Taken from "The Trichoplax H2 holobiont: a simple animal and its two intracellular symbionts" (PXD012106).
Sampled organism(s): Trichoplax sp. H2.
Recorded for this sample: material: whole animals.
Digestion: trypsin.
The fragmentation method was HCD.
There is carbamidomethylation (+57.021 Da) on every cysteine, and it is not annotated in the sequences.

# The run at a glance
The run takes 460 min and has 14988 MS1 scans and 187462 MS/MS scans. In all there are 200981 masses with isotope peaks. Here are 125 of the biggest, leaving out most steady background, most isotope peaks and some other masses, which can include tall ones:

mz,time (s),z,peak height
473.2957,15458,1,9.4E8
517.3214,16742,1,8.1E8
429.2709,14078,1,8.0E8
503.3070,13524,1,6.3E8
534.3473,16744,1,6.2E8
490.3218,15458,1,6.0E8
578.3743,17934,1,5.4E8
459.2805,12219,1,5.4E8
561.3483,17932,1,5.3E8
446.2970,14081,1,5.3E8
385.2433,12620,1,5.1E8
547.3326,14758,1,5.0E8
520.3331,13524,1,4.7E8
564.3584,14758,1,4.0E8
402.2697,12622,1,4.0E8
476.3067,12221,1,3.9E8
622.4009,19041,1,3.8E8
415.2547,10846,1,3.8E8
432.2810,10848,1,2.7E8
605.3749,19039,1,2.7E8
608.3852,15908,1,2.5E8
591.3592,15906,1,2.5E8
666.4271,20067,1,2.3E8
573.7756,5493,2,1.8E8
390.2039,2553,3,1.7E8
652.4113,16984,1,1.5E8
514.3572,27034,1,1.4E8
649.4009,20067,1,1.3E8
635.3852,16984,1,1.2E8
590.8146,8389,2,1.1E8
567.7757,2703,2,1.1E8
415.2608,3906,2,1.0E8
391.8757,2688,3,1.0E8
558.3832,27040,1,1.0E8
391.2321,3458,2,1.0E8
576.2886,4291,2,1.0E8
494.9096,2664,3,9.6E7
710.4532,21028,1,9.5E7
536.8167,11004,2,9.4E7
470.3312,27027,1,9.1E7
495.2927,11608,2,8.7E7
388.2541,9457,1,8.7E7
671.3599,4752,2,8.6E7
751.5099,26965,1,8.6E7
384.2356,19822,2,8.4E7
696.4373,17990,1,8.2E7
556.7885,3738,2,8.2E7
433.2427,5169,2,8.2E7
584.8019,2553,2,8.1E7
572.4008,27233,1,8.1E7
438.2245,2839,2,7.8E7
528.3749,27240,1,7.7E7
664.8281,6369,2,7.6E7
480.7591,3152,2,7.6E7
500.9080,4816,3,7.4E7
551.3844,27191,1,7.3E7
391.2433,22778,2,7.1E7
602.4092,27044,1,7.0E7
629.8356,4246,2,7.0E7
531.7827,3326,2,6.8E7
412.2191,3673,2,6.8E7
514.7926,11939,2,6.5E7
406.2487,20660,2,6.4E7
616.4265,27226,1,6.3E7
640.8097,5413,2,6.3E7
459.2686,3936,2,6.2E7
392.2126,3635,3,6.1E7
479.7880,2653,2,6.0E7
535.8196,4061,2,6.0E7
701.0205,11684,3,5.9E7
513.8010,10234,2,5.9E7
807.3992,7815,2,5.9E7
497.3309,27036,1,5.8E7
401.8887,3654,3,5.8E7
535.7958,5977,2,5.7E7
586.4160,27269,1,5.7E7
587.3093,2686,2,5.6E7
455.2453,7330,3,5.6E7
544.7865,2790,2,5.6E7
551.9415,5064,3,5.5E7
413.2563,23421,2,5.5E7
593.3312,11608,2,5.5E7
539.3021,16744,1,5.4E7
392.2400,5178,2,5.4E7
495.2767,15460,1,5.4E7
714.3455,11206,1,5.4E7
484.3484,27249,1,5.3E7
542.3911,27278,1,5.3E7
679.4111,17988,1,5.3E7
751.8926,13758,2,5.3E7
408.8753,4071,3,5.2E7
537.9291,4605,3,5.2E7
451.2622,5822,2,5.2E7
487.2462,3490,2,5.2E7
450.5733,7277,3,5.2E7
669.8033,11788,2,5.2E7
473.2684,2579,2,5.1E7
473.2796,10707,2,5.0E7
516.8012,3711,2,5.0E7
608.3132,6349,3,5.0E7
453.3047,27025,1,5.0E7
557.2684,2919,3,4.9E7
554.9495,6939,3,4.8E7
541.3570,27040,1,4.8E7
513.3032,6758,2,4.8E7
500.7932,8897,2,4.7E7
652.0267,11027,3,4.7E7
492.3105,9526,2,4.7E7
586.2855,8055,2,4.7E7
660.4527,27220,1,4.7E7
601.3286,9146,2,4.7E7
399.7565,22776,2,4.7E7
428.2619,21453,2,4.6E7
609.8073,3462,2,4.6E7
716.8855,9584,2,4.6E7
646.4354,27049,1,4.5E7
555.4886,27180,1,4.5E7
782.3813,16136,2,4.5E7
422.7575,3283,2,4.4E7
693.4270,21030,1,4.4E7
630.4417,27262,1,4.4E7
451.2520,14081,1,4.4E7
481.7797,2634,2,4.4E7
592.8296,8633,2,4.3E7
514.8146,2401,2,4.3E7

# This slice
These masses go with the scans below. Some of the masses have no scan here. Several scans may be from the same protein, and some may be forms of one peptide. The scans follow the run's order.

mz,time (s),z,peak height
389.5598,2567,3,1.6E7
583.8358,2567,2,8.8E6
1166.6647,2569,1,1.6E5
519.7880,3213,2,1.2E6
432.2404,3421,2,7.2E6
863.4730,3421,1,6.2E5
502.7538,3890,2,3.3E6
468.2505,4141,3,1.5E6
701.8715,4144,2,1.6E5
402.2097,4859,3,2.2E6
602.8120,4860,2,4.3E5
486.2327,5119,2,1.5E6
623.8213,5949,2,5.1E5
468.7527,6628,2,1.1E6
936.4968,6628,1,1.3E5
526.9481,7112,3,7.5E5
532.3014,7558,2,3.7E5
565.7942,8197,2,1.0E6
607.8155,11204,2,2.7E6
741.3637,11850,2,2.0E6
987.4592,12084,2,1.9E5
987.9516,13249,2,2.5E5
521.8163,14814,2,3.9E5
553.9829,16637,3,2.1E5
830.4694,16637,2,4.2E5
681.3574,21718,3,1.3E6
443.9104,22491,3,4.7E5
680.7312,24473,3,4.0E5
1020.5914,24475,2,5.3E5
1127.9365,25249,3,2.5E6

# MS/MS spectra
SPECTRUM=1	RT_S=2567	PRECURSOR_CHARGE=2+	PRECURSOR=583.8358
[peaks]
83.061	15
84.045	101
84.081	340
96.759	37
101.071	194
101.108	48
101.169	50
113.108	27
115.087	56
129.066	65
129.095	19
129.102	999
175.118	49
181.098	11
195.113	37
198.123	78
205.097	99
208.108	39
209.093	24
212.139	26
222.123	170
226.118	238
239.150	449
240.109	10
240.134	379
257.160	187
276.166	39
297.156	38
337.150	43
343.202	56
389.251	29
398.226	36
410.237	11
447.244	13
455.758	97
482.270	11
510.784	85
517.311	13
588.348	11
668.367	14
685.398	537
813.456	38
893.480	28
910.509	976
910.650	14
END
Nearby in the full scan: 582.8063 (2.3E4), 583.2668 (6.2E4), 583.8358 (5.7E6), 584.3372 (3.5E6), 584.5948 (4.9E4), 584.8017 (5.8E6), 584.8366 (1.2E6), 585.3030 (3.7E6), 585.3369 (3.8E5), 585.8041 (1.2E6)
Peak annotations: y1 175.12; y2 276.17; y3 389.25; y4 517.31; y5 588.35; y6 685.40; y6(2+) 343.20; y7 813.46; y8 910.51; y8(2+) 455.76; b2 257.16; b4 482.27; y6-NH3 668.37; y7-H2O(2+) 398.23; y8-NH3 893.48; y8-NH3(2+) 447.24; y9-H2O(2+) 510.78; b2-H2O 239.15; b2-NH3 240.13; a1 101.11; internal QP-CO 198.12; internal QP 226.12; internal QPA 297.16; internal PAQI 410.24; immonium Q-NH3 84.05; immonium K-NH3 84.08; immonium Q 101.07
Best candidate: KQPQPAQITR, probability 0.99
Source protein: Peptidase M16 N-terminal domain-containing protein (TRIADDRAFT_53663, B3RPU3, Trichoplax adhaerens)

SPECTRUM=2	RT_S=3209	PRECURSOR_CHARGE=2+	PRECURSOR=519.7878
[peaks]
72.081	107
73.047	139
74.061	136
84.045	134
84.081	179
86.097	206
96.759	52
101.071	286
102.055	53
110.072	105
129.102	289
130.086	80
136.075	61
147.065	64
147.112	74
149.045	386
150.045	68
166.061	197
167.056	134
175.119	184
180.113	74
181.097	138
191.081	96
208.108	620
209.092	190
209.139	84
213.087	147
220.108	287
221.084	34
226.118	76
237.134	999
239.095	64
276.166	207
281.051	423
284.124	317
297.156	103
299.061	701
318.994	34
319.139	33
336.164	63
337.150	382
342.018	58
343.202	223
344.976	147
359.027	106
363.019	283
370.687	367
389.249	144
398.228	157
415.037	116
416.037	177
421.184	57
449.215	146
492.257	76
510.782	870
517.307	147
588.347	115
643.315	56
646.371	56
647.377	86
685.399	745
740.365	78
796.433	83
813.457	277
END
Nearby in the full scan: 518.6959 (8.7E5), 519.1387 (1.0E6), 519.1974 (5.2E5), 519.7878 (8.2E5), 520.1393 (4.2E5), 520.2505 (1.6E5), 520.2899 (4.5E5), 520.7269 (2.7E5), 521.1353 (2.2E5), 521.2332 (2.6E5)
Against scan 1, the neutral mass is about 128.10 Da lighter. The peaks in common include that scan's y1, y2, y3, y4, y5, y6, y6(2+) and y7.
Peak annotations: y1 175.12; y2 276.17; y3 389.25; y4 517.31; y5 588.35; y6 685.40; y6(2+) 343.20; y7 813.46; b2 226.12; y7-NH3 796.43; y7-H2O(2+) 398.23; b2-H2O 208.11; b2-NH3 209.09; b3-H2O 336.16; b3-NH3 337.15; a1 101.07; precursor-H2O(2+) 510.78; internal QPA 297.16; immonium T 74.06; immonium Q-NH3 84.05; immonium L/I 86.10
Best candidate: QPQPAQITR, probability 0.99
Source protein: Peptidase M16 N-terminal domain-containing protein (TRIADDRAFT_53663, B3RPU3, Trichoplax adhaerens)

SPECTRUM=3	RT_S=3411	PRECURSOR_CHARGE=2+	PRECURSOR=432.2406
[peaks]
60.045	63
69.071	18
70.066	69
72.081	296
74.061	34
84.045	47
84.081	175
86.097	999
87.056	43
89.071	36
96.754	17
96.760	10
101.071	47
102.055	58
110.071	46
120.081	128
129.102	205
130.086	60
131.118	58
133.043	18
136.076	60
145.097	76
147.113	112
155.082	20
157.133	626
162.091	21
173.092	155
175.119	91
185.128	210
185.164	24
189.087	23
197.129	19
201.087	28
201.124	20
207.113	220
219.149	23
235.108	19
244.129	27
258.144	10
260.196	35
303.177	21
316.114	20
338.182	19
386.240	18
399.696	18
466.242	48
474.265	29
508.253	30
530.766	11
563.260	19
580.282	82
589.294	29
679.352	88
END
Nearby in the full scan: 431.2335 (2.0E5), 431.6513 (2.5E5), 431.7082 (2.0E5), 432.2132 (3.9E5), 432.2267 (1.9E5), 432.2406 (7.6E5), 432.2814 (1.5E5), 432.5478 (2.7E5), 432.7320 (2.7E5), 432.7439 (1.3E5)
Peak annotations: y1 175.12; y2 338.18; y3 466.24; y4 580.28; y5 679.35; b2 185.13; y4-NH3 563.26; a2 157.13; immonium V 72.08; immonium Q-NH3 84.05; immonium L/I 86.10; immonium N 87.06; immonium Q 101.07; immonium Y 136.08
Best candidate: AIVNQYR, probability 0.98
Source protein: Peptidase M16 N-terminal domain-containing protein (TRIADDRAFT_53663, B3RPU3, Trichoplax adhaerens)

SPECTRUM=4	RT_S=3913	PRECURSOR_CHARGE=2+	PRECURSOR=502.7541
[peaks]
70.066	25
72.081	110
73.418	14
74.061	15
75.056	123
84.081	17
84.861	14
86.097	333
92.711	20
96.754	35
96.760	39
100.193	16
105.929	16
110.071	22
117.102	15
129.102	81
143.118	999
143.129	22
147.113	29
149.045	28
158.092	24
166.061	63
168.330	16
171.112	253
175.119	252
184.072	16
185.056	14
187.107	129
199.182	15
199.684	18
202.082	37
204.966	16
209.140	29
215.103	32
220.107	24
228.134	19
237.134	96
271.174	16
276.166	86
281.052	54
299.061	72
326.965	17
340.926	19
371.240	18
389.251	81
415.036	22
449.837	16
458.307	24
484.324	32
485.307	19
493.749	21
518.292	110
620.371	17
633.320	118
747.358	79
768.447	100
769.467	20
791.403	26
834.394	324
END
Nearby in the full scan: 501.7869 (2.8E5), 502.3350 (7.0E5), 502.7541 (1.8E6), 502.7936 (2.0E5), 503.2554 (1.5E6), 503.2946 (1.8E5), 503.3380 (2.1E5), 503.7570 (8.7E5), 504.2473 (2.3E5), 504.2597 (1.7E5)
Peak annotations: y1 175.12; y2 276.17; y3 389.25; y4 518.29; y5 633.32; y6 747.36; y7 834.39; b2 171.11; y1-NH3 158.09; y3-H2O 371.24; a2 143.12; precursor-H2O(2+) 493.75; internal SN-H2O 184.07; internal SN 202.08; immonium T 74.06; immonium L/I 86.10
Best candidate: GISNDELTR, probability 0.99
Source protein: Peptidase M16 N-terminal domain-containing protein (TRIADDRAFT_53663, B3RPU3, Trichoplax adhaerens)

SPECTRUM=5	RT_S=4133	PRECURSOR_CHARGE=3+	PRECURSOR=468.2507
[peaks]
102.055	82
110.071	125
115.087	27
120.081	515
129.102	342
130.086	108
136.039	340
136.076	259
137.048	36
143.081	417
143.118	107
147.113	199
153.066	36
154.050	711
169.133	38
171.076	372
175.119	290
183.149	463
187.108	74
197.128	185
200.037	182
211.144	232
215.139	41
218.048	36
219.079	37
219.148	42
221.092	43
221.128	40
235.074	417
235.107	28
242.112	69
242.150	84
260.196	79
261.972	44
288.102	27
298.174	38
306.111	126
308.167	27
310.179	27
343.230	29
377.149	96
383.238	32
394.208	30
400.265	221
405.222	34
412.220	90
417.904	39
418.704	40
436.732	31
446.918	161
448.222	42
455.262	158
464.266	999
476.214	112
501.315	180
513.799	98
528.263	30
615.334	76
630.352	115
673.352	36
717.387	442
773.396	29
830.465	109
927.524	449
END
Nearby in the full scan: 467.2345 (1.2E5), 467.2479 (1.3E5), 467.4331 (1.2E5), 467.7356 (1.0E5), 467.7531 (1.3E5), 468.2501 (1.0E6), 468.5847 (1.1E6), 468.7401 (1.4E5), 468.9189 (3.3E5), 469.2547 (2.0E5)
Peak annotations: y1 175.12; y3 400.27; y4 501.32; y5 630.35; y6 717.39; y7 830.47; y8 927.52; y8(2+) 464.27; y9(2+) 513.80; b2 235.07; b3 306.11; b4 377.15; b5 476.21; y3-NH3 383.24; y8-H2O(2+) 455.26; b2-CH4SO 171.08; b3-CH4SO 242.11; b3-H2O 288.10; b5-CH4SO 412.22; a5 448.22; precursor-CH4SO(3+) 446.92; internal AAV 242.15; internal PLS 298.17; internal PLSET 528.26; immonium E 102.06
Best candidate: SM(ox)AAVPLSETPKR, probability 0.99
Source protein: Peptidase M16 N-terminal domain-containing protein (TRIADDRAFT_53663, B3RPU3, Trichoplax adhaerens)

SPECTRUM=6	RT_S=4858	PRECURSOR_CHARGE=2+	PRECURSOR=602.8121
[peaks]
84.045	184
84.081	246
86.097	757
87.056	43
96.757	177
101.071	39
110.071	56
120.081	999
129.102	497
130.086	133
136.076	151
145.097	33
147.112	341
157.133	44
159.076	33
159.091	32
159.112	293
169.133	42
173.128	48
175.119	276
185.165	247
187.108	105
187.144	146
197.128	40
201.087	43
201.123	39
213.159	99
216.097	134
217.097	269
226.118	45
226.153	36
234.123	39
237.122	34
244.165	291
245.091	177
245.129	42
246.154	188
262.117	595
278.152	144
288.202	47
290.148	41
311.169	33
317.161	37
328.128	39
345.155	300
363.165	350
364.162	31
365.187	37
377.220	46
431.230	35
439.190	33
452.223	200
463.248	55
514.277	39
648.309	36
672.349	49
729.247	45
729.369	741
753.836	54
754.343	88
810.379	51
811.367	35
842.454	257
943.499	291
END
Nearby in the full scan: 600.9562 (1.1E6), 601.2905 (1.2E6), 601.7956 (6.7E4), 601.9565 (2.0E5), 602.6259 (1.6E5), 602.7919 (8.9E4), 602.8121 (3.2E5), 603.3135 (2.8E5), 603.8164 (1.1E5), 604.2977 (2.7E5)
Peak annotations: y1 147.11; y2 278.15; y3 377.22; y4 514.28; y6 672.35; y7 729.37; y7(2+) 365.19; y8 842.45; y9 943.50; b2 262.12; b3 363.17; y1-H2O 129.10; y1-NH3 130.09; y9-H2O(2+) 463.25; b2-NH3 245.09; b3-H2O 345.16; b8-H2O 810.38; b8-NH3 811.37; a2 234.12; internal AS 159.08; internal NT 216.10; immonium K-NH3 84.08; immonium L/I 86.10; immonium N 87.06; immonium H 110.07; immonium F 120.08
Best candidate: FNTLGASHVMK, probability 0.99
Source protein: Peptidase M16 N-terminal domain-containing protein (TRIADDRAFT_53663, B3RPU3, Trichoplax adhaerens)

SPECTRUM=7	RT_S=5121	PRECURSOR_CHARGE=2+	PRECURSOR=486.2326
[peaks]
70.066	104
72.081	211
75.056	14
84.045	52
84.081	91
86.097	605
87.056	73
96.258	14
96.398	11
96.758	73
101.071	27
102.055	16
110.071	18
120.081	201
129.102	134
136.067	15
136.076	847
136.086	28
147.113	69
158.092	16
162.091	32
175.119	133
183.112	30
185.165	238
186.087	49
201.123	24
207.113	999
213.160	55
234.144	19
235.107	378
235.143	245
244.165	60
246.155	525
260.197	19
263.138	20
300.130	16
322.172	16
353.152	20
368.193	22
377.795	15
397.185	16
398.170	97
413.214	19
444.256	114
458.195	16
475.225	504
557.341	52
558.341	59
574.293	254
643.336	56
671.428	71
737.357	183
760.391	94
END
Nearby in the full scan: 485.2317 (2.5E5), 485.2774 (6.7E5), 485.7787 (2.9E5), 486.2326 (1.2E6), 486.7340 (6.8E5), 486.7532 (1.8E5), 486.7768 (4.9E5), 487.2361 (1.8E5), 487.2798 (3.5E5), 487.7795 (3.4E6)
Peak annotations: y1 175.12; y2 246.16; y5 475.23; y6 574.29; y7 737.36; b2 235.11; b3 398.17; y1-NH3 158.09; y5-NH3 458.20; a2 207.11; internal YV-CO 235.14; internal YV 263.14; immonium V 72.08; immonium F 120.08; immonium Y 136.08
Best candidate: SFYVGGDAR, probability 0.99
Source protein: Peptidase M16 N-terminal domain-containing protein (TRIADDRAFT_53663, B3RPU3, Trichoplax adhaerens)
Likely co-fragmented peptide: GGGQIIPTAR (2+, m/z 485.28): b4 300.13; b5 413.21; y4 444.26; y5 557.34

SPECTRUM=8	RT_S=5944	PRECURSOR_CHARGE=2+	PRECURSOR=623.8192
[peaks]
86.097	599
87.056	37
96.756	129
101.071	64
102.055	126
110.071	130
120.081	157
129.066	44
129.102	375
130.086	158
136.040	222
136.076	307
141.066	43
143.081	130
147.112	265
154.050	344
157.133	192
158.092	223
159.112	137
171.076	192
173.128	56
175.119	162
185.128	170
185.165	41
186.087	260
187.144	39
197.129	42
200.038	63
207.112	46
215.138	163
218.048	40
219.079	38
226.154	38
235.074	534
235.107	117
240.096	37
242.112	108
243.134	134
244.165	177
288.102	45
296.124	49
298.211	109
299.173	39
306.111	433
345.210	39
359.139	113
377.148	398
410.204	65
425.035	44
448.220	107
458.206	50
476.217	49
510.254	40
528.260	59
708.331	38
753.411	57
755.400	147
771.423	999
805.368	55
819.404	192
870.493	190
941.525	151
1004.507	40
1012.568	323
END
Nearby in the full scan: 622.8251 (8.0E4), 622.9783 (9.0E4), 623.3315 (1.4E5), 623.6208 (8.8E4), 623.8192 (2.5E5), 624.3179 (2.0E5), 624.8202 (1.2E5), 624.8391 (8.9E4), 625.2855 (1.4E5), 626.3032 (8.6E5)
Against scan 5, this peptide measures about 156.11 Da lighter. Shared peaks include that scan's b2, b3, b4 and b5. Shifted by that mass: scan 5's y3 to 244.17 (y2 here), y4 to 345.21 (y3 here), y8 to 771.42 (y7 here).
Peak annotations: y1 147.11; y2 244.17; y3 345.21; y7 771.42; y8 870.49; y9 941.53; y10 1012.57; b2 235.07; b3 306.11; b4 377.15; b5 476.22; y1-H2O 129.10; y1-NH3 130.09; y2-H2O 226.15; y7-H2O 753.41; b2-CH4SO 171.08; b3-CH4SO 242.11; b3-H2O 288.10; b4-H2O 359.14; b5-H2O 458.21; a5 448.22; internal AA 143.08; internal VP 197.13; internal M(ox)A 219.08; immonium L/I 86.10; immonium E 102.06
Best candidate: SM(ox)AAVPLSETPK, probability 0.99
Source protein: Peptidase M16 N-terminal domain-containing protein (TRIADDRAFT_53663, B3RPU3, Trichoplax adhaerens)

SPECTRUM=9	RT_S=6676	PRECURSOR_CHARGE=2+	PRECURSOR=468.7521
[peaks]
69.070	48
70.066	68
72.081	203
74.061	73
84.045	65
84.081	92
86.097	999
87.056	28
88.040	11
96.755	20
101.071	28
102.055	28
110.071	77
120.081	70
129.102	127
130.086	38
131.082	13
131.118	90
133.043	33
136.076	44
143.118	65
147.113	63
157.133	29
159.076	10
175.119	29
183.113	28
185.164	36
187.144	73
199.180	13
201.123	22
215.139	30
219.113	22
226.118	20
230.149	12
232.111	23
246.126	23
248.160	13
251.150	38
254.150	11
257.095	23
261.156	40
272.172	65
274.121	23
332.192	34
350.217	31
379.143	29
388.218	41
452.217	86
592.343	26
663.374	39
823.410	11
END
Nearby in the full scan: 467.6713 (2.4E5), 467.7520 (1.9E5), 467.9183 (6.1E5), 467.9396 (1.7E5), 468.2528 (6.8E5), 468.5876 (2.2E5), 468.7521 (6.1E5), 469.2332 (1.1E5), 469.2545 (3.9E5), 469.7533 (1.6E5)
Peak annotations: y1 147.11; y2 261.16; y3 332.19; y5 592.34; y6 663.37; y7 823.41; b2 274.12; y1-H2O 129.10; y1-NH3 130.09; a2 246.13; internal AF 219.11; internal CAF 379.14; immonium K-NH3 84.08; immonium L/I 86.10; immonium N 87.06; immonium F 120.08; immonium C(cam) 133.04
Best candidate: ICAFLANK, probability 0.99
Source protein: Peptidase M16 N-terminal domain-containing protein (TRIADDRAFT_53663, B3RPU3, Trichoplax adhaerens)

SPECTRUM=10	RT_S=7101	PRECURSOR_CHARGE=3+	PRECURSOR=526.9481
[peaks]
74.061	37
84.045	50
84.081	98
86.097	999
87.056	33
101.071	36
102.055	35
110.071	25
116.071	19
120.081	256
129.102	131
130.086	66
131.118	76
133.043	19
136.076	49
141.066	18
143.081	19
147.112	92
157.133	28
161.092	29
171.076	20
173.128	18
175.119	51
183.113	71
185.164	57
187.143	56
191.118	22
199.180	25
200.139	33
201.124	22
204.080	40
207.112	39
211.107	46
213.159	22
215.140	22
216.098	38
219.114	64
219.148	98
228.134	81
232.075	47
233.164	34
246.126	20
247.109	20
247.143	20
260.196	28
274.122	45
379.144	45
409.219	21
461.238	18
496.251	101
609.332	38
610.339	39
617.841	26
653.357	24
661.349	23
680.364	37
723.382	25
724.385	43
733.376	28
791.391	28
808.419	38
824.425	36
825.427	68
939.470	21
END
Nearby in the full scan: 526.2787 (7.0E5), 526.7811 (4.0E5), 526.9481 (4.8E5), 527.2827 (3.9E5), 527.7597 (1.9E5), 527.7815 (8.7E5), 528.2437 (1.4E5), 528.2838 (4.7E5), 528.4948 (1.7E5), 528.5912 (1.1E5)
Peak annotations: y1 147.11; y1(2+) 74.06; y2 260.20; y6 661.35; y11(2+) 617.84; y12(2+) 653.36; y13(2+) 733.38; b2 274.12; y1-H2O 129.10; y1-NH3 130.09; y4-NH3(2+) 201.12; y11-NH3(2+) 609.33; a2 246.13; internal AF-CO 191.12; internal CA-CO 204.08; internal AF 219.11; internal CA 232.08; internal CAF 379.14; immonium E-H2O 84.05; immonium K-NH3 84.08; immonium L/I 86.10; immonium N 87.06; immonium E 102.06; immonium F 120.08; immonium C(cam) 133.04
Best candidate: ICAFLANKENSALK, probability 0.90
Source protein: Peptidase M16 N-terminal domain-containing protein (TRIADDRAFT_53663, B3RPU3, Trichoplax adhaerens)

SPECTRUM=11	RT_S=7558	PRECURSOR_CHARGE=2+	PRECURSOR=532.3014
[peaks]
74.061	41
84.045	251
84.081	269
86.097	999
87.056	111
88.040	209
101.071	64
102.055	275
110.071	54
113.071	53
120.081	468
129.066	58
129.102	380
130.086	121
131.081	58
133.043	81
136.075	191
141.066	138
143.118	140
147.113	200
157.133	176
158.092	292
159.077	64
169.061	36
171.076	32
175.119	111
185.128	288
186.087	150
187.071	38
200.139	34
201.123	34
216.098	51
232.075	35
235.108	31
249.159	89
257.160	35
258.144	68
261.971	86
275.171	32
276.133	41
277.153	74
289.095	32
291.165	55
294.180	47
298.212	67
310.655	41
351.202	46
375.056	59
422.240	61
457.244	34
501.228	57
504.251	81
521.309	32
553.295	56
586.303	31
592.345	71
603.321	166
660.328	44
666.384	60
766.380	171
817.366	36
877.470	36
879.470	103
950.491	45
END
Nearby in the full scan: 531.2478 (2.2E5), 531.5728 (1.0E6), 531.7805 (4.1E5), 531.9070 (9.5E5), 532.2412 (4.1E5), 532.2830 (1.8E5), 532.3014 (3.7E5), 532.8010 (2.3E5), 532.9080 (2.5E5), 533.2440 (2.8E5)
Peak annotations: y1 175.12; y5 504.25; y6 603.32; y7 766.38; y8 879.47; b2 185.13; b3 298.21; y1-NH3 158.09; a2 157.13; internal AGS 216.10; immonium L/I 86.10; immonium N 87.06; immonium Y 136.08
Best candidate: IALYVNAGSR, probability 0.90
Source protein: Peptidase M16 N-terminal domain-containing protein (TRIADDRAFT_53663, B3RPU3, Trichoplax adhaerens)
Likely co-fragmented peptide: NADGIAVFQK (2+, m/z 531.78): y1 147.11; b2 186.09; y2 275.17; y3 422.24; y4 521.31; y5 592.35; y8 877.47

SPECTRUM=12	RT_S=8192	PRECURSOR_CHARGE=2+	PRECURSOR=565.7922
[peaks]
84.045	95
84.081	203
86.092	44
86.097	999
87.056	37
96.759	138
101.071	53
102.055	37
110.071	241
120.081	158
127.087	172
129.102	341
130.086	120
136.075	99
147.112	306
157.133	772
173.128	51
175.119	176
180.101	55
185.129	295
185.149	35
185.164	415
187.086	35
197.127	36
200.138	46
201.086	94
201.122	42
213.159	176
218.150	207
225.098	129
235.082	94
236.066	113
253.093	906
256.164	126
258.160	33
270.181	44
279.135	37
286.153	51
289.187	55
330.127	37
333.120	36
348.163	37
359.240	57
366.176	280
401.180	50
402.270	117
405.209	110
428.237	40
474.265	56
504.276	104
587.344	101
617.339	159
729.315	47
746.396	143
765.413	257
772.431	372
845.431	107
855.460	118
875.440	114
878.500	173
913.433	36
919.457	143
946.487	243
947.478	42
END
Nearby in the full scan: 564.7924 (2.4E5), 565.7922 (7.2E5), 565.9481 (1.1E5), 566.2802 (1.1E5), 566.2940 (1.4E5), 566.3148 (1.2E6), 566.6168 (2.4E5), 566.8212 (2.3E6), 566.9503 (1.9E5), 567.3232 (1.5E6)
Peak annotations: y1 147.11; y2 218.15; y3 289.19; y4 402.27; y7 765.41; y8 878.50; b2 253.09; b3 366.18; b6 729.32; b8 913.43; y1-H2O 129.10; y1-NH3 130.09; y2-H2O 200.14; y2-NH3 201.12; b2-H2O 235.08; b3-H2O 348.16; a2 225.10; internal LA-CO 157.13; internal LA 185.13; internal LAA 256.16; immonium K-NH3 84.08; immonium L/I 86.10; immonium H 110.07; immonium F 120.08
Best candidate: DHLFTDLAAK, probability 0.90
Source protein: Peptidase M16 N-terminal domain-containing protein (TRIADDRAFT_53663, B3RPU3, Trichoplax adhaerens)

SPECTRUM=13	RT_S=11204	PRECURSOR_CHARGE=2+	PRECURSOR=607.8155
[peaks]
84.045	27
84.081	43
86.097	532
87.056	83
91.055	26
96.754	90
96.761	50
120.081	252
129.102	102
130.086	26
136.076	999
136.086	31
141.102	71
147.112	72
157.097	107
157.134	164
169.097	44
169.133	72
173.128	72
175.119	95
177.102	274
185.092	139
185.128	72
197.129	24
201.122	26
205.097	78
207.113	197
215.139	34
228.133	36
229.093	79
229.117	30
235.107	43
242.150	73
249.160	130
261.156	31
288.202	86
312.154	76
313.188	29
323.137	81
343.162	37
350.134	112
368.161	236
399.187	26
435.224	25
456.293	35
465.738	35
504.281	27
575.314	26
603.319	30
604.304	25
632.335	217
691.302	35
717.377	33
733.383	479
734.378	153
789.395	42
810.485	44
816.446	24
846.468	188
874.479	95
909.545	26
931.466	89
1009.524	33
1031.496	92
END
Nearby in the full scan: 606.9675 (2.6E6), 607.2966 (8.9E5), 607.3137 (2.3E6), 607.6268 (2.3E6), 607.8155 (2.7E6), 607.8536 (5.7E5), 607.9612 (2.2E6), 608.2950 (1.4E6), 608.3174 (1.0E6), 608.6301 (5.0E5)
Peak annotations: y1 147.11; y6 717.38; y7 816.45; y8 931.47; b2 185.09; b4 399.19; y1-H2O 129.10; y1-NH3 130.09; a2 157.10; immonium E-H2O 84.05; immonium K-NH3 84.08; immonium L/I 86.10; immonium N 87.06
Best candidate: SPVDVLNEVDK, probability 0.90
Source protein: Peptidase M16 N-terminal domain-containing protein (TRIADDRAFT_53663, B3RPU3, Trichoplax adhaerens)
Likely co-fragmented peptide: GFYLTGASELR (2+, m/z 607.32): y1 175.12; b2 205.10; y2 288.20; b3 368.16; y5 575.31; y6 632.34; y7 733.38; y8 846.47; y9 1009.52

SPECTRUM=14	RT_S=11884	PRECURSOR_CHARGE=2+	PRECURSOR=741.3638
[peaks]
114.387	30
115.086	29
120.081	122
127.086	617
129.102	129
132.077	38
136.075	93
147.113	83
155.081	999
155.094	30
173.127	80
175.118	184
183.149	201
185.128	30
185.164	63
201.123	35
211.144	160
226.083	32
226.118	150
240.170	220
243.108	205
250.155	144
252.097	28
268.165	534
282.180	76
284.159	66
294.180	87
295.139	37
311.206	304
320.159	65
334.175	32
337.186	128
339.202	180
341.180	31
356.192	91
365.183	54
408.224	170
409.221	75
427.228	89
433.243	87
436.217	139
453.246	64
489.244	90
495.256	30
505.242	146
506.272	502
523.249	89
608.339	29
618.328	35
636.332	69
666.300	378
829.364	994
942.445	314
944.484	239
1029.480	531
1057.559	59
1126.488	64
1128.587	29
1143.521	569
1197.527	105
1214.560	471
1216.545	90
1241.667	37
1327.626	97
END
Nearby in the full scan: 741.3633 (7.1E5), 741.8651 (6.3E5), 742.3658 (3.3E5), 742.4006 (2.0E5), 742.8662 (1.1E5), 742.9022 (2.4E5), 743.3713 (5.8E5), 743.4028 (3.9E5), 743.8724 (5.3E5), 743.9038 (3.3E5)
Peak annotations: y1 175.12; y3 409.22; y4 506.27; y5 666.30; y6 829.36; y7 942.45; y8 1029.48; y9 1143.52; y10 1214.56; b2 155.08; b3 268.17; b4 339.20; b5 453.25; y4-NH3 489.24; y9-NH3 1126.49; y10-NH3 1197.53; b3-H2O 250.16; b5-NH3 436.22; b6-NH3 523.25; b7-NH3 636.33; a2 127.09; a3 240.17; a4 311.21; internal SI-CO 173.13; internal PL-CO 183.15; internal LA 185.13; internal SI 201.12; internal PL 211.14; internal PLA 282.18; immonium F 120.08; immonium Y 136.08
Best candidate: GPLANSIYCPSFR, probability 0.99
Source protein: Peptidase M16 N-terminal domain-containing protein (TRIADDRAFT_53663, B3RPU3, Trichoplax adhaerens)

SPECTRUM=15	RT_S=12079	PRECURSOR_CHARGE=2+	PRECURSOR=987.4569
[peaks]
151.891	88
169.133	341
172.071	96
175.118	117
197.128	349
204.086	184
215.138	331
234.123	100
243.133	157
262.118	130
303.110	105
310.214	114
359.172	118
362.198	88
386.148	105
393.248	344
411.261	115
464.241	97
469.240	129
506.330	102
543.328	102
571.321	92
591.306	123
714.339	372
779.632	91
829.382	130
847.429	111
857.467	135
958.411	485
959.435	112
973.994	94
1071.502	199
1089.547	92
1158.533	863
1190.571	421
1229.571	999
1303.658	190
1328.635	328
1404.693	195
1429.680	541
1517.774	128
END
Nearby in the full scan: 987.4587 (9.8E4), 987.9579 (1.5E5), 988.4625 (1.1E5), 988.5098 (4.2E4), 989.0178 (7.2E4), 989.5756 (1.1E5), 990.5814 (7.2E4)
Peak annotations: y1 175.12; y4 464.24; y6 714.34; y7 829.38; y8 958.41; y9 1071.50; y10 1158.53; y11 1229.57; y12 1328.64; y13 1429.68; b2 243.13; a2 215.14; internal NG 172.07; internal NGM 303.11
Best candidate: LENGMTVASIEDYSSTTR, probability 0.99
Source protein: Peptidase M16 N-terminal domain-containing protein (TRIADDRAFT_53663, B3RPU3, Trichoplax adhaerens)
Likely co-fragmented peptide: NFPVITITNQGAQGTASQK (2+, m/z 988.02): b2 262.12; b3 359.17; b5 571.32; y6 591.31; y9 847.43; y12 1190.57; y13 1303.66

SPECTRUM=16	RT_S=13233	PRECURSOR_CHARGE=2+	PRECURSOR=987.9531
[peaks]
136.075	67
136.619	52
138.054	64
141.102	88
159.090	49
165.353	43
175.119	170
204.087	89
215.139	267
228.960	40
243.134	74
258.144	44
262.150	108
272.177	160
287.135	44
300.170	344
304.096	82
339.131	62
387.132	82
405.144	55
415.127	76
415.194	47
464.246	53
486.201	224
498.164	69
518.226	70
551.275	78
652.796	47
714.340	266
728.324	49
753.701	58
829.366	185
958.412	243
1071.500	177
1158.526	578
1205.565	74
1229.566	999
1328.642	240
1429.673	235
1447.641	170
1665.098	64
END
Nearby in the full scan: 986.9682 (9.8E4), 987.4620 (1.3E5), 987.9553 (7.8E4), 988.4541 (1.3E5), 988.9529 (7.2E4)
Compared with scan 15, the neutral mass is about 0.99 Da heavier. Recurring here: scan 15's y6, y7, y8, y9, y10, y11, y12 and y13.
Peak annotations: y1 175.12; y4 464.25; y5 551.28; y6 714.34; y7 829.37; y8 958.41; y9 1071.50; y10 1158.53; y11 1229.57; y12 1328.64; y13 1429.67; b2 243.13; b7-H2O 728.32; a2 215.14; internal VAS 258.14; internal N(deam)GM 304.10; internal N(deam)GMT 405.14; immonium Y 136.08
Best candidate: LEN(deam)GMTVASIEDYSSTTR, probability 0.90
Source protein: Peptidase M16 N-terminal domain-containing protein (TRIADDRAFT_53663, B3RPU3, Trichoplax adhaerens)

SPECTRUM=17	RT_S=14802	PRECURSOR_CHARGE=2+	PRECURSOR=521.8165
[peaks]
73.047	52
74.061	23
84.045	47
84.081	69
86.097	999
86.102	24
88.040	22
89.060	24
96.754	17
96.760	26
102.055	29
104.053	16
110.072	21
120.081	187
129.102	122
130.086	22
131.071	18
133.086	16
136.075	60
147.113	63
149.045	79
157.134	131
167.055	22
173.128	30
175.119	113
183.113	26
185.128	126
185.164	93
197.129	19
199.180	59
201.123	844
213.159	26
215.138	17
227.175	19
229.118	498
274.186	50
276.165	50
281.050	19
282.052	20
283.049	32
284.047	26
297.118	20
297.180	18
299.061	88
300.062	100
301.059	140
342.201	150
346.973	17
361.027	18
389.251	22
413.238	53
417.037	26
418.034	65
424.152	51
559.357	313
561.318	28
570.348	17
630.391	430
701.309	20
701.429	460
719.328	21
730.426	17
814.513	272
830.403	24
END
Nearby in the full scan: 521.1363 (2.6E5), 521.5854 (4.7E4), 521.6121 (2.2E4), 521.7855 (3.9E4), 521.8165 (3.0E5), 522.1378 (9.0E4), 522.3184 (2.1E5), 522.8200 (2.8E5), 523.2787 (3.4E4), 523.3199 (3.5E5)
Peak annotations: y1 175.12; y2 276.17; y3 389.25; y5 559.36; y6 630.39; y7 701.43; y8 814.51; b2 229.12; b3 342.20; b4 413.24; a1 88.04; a2 201.12; internal LA-CO 157.13; internal LA 185.13; internal LT-H2O 197.13; internal IL-CO 199.18; internal LT 215.14; internal IL 227.18; immonium T 74.06; immonium L/I 86.10
Best candidate: DILAAGLLTR, probability 0.99
Source protein: Peptidase M16 N-terminal domain-containing protein (TRIADDRAFT_53663, B3RPU3, Trichoplax adhaerens)

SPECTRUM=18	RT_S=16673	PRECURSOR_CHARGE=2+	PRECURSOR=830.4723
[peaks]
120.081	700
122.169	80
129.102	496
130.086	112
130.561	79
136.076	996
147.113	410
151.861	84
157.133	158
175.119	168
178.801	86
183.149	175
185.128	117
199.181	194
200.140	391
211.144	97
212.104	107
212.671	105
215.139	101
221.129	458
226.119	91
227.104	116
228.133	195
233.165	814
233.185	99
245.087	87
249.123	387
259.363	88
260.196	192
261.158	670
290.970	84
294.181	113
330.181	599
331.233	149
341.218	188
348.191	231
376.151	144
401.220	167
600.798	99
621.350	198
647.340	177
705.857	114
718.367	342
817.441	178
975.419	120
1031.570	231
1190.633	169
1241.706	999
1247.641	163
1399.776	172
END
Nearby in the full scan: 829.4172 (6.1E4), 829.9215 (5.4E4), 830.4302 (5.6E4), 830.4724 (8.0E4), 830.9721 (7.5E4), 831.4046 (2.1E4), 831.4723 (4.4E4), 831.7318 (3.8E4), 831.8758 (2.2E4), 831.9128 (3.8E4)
Peak annotations: y1 147.11; y6 647.34; y7 718.37; y8 817.44; y10 1031.57; y12 1241.71; y12(2+) 621.35; y14 1399.78; b2 261.16; b3 348.19; y1-H2O 129.10; y1-NH3 130.09; b3-H2O 330.18; b4-H2O 401.22; a2 233.17; internal PL-CO 183.15; internal NI-CO 200.14; internal PL 211.14; internal LT 215.14; internal NI 228.13; immonium F 120.08
Best candidate: LFSAPLTLVASGNIEK, probability 0.98
Source protein: Peptidase M16 N-terminal domain-containing protein (TRIADDRAFT_53663, B3RPU3, Trichoplax adhaerens)

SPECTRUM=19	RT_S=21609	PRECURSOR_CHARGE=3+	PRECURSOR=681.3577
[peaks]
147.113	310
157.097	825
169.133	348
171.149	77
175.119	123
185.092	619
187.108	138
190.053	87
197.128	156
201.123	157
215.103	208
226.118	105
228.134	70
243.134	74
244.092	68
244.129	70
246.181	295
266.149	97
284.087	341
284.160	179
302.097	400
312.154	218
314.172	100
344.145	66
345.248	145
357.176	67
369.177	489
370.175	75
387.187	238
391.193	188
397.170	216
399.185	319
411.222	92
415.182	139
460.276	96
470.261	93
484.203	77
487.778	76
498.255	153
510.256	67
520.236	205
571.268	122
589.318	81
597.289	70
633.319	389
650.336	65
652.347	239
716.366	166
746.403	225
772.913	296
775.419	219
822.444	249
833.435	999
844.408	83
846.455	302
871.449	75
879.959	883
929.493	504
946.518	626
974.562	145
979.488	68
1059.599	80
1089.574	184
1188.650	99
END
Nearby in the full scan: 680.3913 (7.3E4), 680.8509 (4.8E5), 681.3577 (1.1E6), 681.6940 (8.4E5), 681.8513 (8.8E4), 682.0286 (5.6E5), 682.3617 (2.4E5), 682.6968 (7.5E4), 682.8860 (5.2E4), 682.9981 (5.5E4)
Compared with scan 13, the neutral mass is about 827.43 Da heavier. Recurring here: scan 13's b2, b4 and y1.
Peak annotations: y1 147.11; y2 246.18; y3 345.25; y4 460.28; y5 589.32; y7 775.42; y8 846.46; y9(2+) 487.78; y10 1089.57; y11 1188.65; y13(2+) 716.37; y14(2+) 772.91; y15(2+) 822.44; y16(2+) 879.96; y17(2+) 929.49; y18(3+) 652.35; b2 185.09; b3 284.16; b4 399.19; b5 498.26; y12-H2O(2+) 650.34; y16-NH3(2+) 871.45; b3-H2O 266.15; a2 157.10; a5 470.26; internal PV-CO 169.13; internal SV 187.11; internal PV 197.13; internal VD 215.10; internal LN 228.13; internal NE 244.09; internal DK 244.13; internal PVD 312.15; internal VDV 314.17; internal EVD 344.15; internal LNE 357.18; internal ASVE 387.19; internal PVDV 411.22
Best candidate: SPVDVLNEVDKASVEDVVK, probability 0.99
Source protein: Peptidase M16 N-terminal domain-containing protein (TRIADDRAFT_53663, B3RPU3, Trichoplax adhaerens)

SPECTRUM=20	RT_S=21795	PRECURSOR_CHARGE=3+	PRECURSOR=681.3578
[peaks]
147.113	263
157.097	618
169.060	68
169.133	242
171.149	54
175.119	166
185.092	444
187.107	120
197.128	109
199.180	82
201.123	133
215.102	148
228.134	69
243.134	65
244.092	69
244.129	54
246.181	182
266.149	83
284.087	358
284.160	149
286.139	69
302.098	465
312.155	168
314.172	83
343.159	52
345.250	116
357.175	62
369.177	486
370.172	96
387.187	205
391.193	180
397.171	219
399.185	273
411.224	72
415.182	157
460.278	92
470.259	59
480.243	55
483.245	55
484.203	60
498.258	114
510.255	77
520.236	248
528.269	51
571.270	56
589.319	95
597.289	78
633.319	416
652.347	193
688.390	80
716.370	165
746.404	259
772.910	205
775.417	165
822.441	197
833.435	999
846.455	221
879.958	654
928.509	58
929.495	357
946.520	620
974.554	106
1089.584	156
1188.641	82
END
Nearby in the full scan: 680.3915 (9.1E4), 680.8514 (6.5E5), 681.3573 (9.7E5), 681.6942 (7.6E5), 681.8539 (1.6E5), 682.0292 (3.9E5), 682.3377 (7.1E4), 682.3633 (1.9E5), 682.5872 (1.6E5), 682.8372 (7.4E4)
Same precursor as scan 19, but 3 min later. Recurring here: that scan's y10, y11, y13(2+), y14(2+), y15(2+), y16(2+), y17(2+) and y18(3+).
Peak annotations: y1 147.11; y2 246.18; y3 345.25; y4 460.28; y5 589.32; y6 688.39; y7 775.42; y8 846.46; y9 974.55; y10 1089.58; y11 1188.64; y13(2+) 716.37; y14(2+) 772.91; y15(2+) 822.44; y16(2+) 879.96; y17(2+) 929.50; y18(3+) 652.35; b2 185.09; b3 284.16; b4 399.19; b5 498.26; b3-H2O 266.15; b5-H2O 480.24; a2 157.10; a5 470.26; internal PV-CO 169.13; internal SV 187.11; internal PV 197.13; internal VD 215.10; internal LN 228.13; internal NE 244.09; internal DK 244.13; internal PVD 312.16; internal VDV 314.17; internal NEV 343.16; internal LNE 357.18; internal ASVE 387.19; internal PVDV 411.22
Best candidate: SPVDVLNEVDKASVEDVVK, probability 0.99
Source protein: Peptidase M16 N-terminal domain-containing protein (TRIADDRAFT_53663, B3RPU3, Trichoplax adhaerens)

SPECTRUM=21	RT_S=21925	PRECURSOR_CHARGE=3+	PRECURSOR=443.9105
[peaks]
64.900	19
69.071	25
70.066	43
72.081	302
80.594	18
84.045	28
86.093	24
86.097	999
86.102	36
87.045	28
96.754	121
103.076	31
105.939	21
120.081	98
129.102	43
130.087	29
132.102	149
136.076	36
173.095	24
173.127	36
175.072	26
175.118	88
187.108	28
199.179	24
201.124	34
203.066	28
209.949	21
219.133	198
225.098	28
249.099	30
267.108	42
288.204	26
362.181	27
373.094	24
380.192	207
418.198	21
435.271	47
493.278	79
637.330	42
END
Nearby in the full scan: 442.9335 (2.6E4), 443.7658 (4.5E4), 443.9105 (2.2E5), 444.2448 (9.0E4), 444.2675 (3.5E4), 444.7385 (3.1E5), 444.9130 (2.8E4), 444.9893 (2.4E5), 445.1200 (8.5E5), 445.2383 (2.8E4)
Peak annotations: y1 175.12; y2 288.20; y3 435.27; y5 637.33; b2 267.11; b3 380.19; b4 493.28; b2-H2O 249.10; b3-H2O 362.18; internal IS-CO 173.13; internal SS 175.07; internal IS 201.12; internal SD 203.07; immonium E-H2O 84.05; immonium L/I 86.10; immonium F 120.08
Best candidate: EHLIISSDFLR, probability 0.99
Source protein: Peptidase M16 N-terminal domain-containing protein (TRIADDRAFT_53663, B3RPU3, Trichoplax adhaerens)

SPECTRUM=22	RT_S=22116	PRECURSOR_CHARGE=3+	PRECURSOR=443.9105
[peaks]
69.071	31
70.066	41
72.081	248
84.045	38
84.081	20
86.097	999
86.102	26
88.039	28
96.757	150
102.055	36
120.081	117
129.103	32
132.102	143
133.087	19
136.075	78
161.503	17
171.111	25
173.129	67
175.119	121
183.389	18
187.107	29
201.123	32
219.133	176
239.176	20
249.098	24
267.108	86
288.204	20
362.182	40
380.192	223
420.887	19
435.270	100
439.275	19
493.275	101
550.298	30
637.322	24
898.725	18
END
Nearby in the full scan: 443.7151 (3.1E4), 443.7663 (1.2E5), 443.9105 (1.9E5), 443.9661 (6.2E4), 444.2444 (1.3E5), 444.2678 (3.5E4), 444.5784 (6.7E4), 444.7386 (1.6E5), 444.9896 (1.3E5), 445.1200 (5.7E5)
The same precursor as scan 21, but 3 min later. Shared peaks include scan 21's b2, b3, b4, y1, y2, y3 and y5.
Peak annotations: y1 175.12; y2 288.20; y3 435.27; y4 550.30; y5 637.32; b2 267.11; b3 380.19; b4 493.28; b2-H2O 249.10; b3-H2O 362.18; a1 102.06; internal IS-CO 173.13; internal IS 201.12; immonium E-H2O 84.05; immonium L/I 86.10; immonium D 88.04; immonium F 120.08
Best candidate: EHLIISSDFLR, probability 0.99
Source protein: Peptidase M16 N-terminal domain-containing protein (TRIADDRAFT_53663, B3RPU3, Trichoplax adhaerens)

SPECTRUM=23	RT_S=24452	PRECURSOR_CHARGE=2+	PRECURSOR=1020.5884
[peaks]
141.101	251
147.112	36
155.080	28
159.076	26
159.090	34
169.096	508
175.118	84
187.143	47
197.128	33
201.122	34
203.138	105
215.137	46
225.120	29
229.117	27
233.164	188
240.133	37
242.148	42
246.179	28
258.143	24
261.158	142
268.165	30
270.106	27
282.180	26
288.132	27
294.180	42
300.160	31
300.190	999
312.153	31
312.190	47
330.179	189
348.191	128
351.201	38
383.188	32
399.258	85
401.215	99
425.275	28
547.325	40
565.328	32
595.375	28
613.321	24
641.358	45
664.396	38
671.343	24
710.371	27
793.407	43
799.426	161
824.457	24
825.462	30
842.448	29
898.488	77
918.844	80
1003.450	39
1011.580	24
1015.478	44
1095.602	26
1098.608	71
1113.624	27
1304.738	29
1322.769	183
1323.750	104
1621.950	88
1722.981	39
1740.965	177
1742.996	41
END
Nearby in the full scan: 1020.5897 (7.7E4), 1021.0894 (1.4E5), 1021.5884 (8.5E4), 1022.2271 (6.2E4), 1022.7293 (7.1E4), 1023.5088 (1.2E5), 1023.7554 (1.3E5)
Against scan 18, the neutral mass is about 380.23 Da heavier. Shared peaks include that scan's b2 and b3. Moved by the same mass: scan 18's y7 to 1098.61 (y11 here), y12 to 1621.95 (y16 here).
Peak annotations: y2 203.14; y3 300.19; y4 399.26; y11 1098.61; y16 1621.95; b2 261.16; b3 348.19; b17 1740.97; y3-H2O 282.18; b3-H2O 330.18; b4-H2O 401.22; b17-H2O 1722.98; a2 233.16; precursor-H2O(2+) 1011.58; internal AP-CO 141.10; internal SA 159.08; internal AP 169.10; internal LT-CO 187.14; internal VP 197.13; internal LT 215.14; internal EK-H2O 240.13; internal EK 258.14; internal VPA 268.17; internal PLT-H2O 294.18; internal PLT 312.19; internal PLTL 425.28; internal PLTLVA 595.38
Best candidate: LFSAPLTLVASGNIEKVPAL, probability 0.90
Source protein: Peptidase M16 N-terminal domain-containing protein (TRIADDRAFT_53663, B3RPU3, Trichoplax adhaerens)

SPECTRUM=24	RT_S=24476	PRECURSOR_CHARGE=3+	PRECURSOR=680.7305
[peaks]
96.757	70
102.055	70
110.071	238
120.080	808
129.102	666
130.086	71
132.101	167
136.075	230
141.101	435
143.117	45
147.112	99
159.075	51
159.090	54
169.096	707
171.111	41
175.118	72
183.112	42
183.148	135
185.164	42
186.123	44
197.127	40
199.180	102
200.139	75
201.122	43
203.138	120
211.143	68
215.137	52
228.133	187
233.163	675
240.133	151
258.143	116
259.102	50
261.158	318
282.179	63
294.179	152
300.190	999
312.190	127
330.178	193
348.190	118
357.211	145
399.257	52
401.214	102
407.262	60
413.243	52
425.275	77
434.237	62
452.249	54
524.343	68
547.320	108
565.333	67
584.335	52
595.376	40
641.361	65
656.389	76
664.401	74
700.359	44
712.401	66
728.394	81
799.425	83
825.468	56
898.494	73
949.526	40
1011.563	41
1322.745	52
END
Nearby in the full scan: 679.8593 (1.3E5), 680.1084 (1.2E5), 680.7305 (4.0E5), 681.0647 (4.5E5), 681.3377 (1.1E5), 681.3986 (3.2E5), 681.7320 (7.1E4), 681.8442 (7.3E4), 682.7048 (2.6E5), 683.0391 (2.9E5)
Same neutral mass as scan 23, in a different charge state and at about the same time. The peaks in common include scan 23's b2, b3, y2, y3 and y4.
Peak annotations: y1 132.10; y2 203.14; y3 300.19; y4 399.26; y6 656.39; b2 261.16; b3 348.19; y3-H2O 282.18; b3-H2O 330.18; b4-H2O 401.21; b7-H2O 712.40; a2 233.16; internal VAS-H2O 240.13; internal VAS 258.14; internal SGN 259.10; internal PLT-H2O 294.18; internal PLT 312.19; internal EKV 357.21; internal PLTL 425.28; internal PLTLV 524.34; internal PLTLVA 595.38; immonium E 102.06; immonium F 120.08
Best candidate: LFSAPLTLVASGNIEKVPAL, probability 0.90
Source protein: Peptidase M16 N-terminal domain-containing protein (TRIADDRAFT_53663, B3RPU3, Trichoplax adhaerens)

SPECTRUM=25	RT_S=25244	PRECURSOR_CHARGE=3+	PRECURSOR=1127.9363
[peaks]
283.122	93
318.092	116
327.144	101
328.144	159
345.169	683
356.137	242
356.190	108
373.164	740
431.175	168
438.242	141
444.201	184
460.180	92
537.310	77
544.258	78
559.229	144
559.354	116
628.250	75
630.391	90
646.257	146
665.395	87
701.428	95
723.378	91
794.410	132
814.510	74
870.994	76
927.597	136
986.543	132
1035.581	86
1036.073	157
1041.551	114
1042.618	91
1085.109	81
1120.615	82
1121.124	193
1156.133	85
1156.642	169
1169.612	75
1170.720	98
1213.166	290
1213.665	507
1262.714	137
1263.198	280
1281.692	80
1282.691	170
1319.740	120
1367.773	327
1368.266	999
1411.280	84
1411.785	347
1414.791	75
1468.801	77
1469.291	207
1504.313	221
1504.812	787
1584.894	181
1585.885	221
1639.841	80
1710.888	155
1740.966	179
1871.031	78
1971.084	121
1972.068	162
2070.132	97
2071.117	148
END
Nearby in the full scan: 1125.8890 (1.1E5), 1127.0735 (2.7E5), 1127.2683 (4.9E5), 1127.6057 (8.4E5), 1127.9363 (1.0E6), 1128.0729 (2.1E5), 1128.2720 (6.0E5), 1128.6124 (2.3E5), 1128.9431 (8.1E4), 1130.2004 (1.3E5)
Peak annotations: y5 559.35; y6 630.39; y7 701.43; y8 814.51; y9 927.60; y10 1042.62; y11 1170.72; y13 1414.79; y15 1584.89; y17 1740.97; y17(2+) 870.99; y19 1971.08; y20 2070.13; y20(2+) 1035.58; y21(2+) 1085.11; y22(2+) 1120.62; y23(2+) 1156.13; y24(2+) 1213.17; y25(2+) 1262.71; y27(2+) 1367.77; y28(2+) 1411.28; y29(2+) 1468.80; y30(2+) 1504.31; b2 373.16; b3 444.20; b4 559.23; b5 646.26; b5-H2O 628.25; a2 345.17; internal VNAA 356.19; internal WADS 460.18; y22(2+) 13C 1121.12; y23(2+) 13C 1156.64; y24(2+) 13C 1213.67; y27(2+) 13C 1368.27; y28(2+) 13C 1411.79; y29(2+) 13C 1469.29; y30(2+) 13C 1504.81; y15 13C 1585.89; y20 13C 2071.12
Best candidate: WWADSPLVNAAVVTEGVGLEDKDILAAGLLTR via the M+2 peak, probability 0.85; WWADSPLVN(deam)AAVVTEGVGLEDKDILAAGLLTR via the M+1 peak, probability 0.10
The 1 Da shift has two readings: isotope or deamidation.
Source protein: Peptidase M16 N-terminal domain-containing protein (TRIADDRAFT_53663, B3RPU3, Trichoplax adhaerens)

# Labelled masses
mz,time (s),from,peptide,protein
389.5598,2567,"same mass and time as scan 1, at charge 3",KQPQPAQITR,Peptidase M16 N-terminal domain-containing protein (B3RPU3)
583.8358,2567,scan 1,KQPQPAQITR,Peptidase M16 N-terminal domain-containing protein (B3RPU3)
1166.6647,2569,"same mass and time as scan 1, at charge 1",KQPQPAQITR,Peptidase M16 N-terminal domain-containing protein (B3RPU3)
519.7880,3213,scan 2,QPQPAQITR,Peptidase M16 N-terminal domain-containing protein (B3RPU3)
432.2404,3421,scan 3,AIVNQYR,Peptidase M16 N-terminal domain-containing protein (B3RPU3)
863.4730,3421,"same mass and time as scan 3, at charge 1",AIVNQYR,Peptidase M16 N-terminal domain-containing protein (B3RPU3)
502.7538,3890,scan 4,GISNDELTR,Peptidase M16 N-terminal domain-containing protein (B3RPU3)
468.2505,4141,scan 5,SM(ox)AAVPLSETPKR,Peptidase M16 N-terminal domain-containing protein (B3RPU3)
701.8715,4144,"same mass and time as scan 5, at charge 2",SM(ox)AAVPLSETPKR,Peptidase M16 N-terminal domain-containing protein (B3RPU3)
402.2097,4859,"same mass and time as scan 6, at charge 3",FNTLGASHVMK,Peptidase M16 N-terminal domain-containing protein (B3RPU3)
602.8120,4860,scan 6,FNTLGASHVMK,Peptidase M16 N-terminal domain-containing protein (B3RPU3)
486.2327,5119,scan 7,SFYVGGDAR,Peptidase M16 N-terminal domain-containing protein (B3RPU3)
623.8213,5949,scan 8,SM(ox)AAVPLSETPK,Peptidase M16 N-terminal domain-containing protein (B3RPU3)
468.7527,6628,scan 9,ICAFLANK,Peptidase M16 N-terminal domain-containing protein (B3RPU3)
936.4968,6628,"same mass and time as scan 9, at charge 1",ICAFLANK,Peptidase M16 N-terminal domain-containing protein (B3RPU3)
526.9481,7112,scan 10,ICAFLANKENSALK,Peptidase M16 N-terminal domain-containing protein (B3RPU3)
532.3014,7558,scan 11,IALYVNAGSR,Peptidase M16 N-terminal domain-containing protein (B3RPU3)
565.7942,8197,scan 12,DHLFTDLAAK,Peptidase M16 N-terminal domain-containing protein (B3RPU3)
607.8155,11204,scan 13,SPVDVLNEVDK,Peptidase M16 N-terminal domain-containing protein (B3RPU3)
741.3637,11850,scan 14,GPLANSIYCPSFR,Peptidase M16 N-terminal domain-containing protein (B3RPU3)
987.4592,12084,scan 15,LENGMTVASIEDYSSTTR,Peptidase M16 N-terminal domain-containing protein (B3RPU3)
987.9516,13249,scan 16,LEN(deam)GMTVASIEDYSSTTR,Peptidase M16 N-terminal domain-containing protein (B3RPU3)
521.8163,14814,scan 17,DILAAGLLTR,Peptidase M16 N-terminal domain-containing protein (B3RPU3)
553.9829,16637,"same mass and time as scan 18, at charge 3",LFSAPLTLVASGNIEK,Peptidase M16 N-terminal domain-containing protein (B3RPU3)
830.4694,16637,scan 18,LFSAPLTLVASGNIEK,Peptidase M16 N-terminal domain-containing protein (B3RPU3)
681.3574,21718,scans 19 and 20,SPVDVLNEVDKASVEDVVK,Peptidase M16 N-terminal domain-containing protein (B3RPU3)
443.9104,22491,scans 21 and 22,EHLIISSDFLR,Peptidase M16 N-terminal domain-containing protein (B3RPU3)
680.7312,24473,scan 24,LFSAPLTLVASGNIEKVPAL,Peptidase M16 N-terminal domain-containing protein (B3RPU3)
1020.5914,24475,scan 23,LFSAPLTLVASGNIEKVPAL,Peptidase M16 N-terminal domain-containing protein (B3RPU3)
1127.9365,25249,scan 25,WWADSPLVNAAVVTEGVGLEDKDILAAGLLTR via the M+2 peak,Peptidase M16 N-terminal domain-containing protein (B3RPU3)

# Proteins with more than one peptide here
- Scans 1, 2, 3, 4, 5, 6, 7, 8, 9, 10, 11, 12, 13, 14, 15, 16, 17, 18, 19, 20, 21, 22, 23, 24 and 25: 21 peptides of Peptidase M16 N-terminal domain-containing protein (TRIADDRAFT_53663, B3RPU3, Trichoplax adhaerens). These scans cover residues 82-94, 102-139, 143-167, 186-196, 225-234, 287-299, 355-395, 458-464, 470-478, 513-531 and 536-555 of its 555 residues.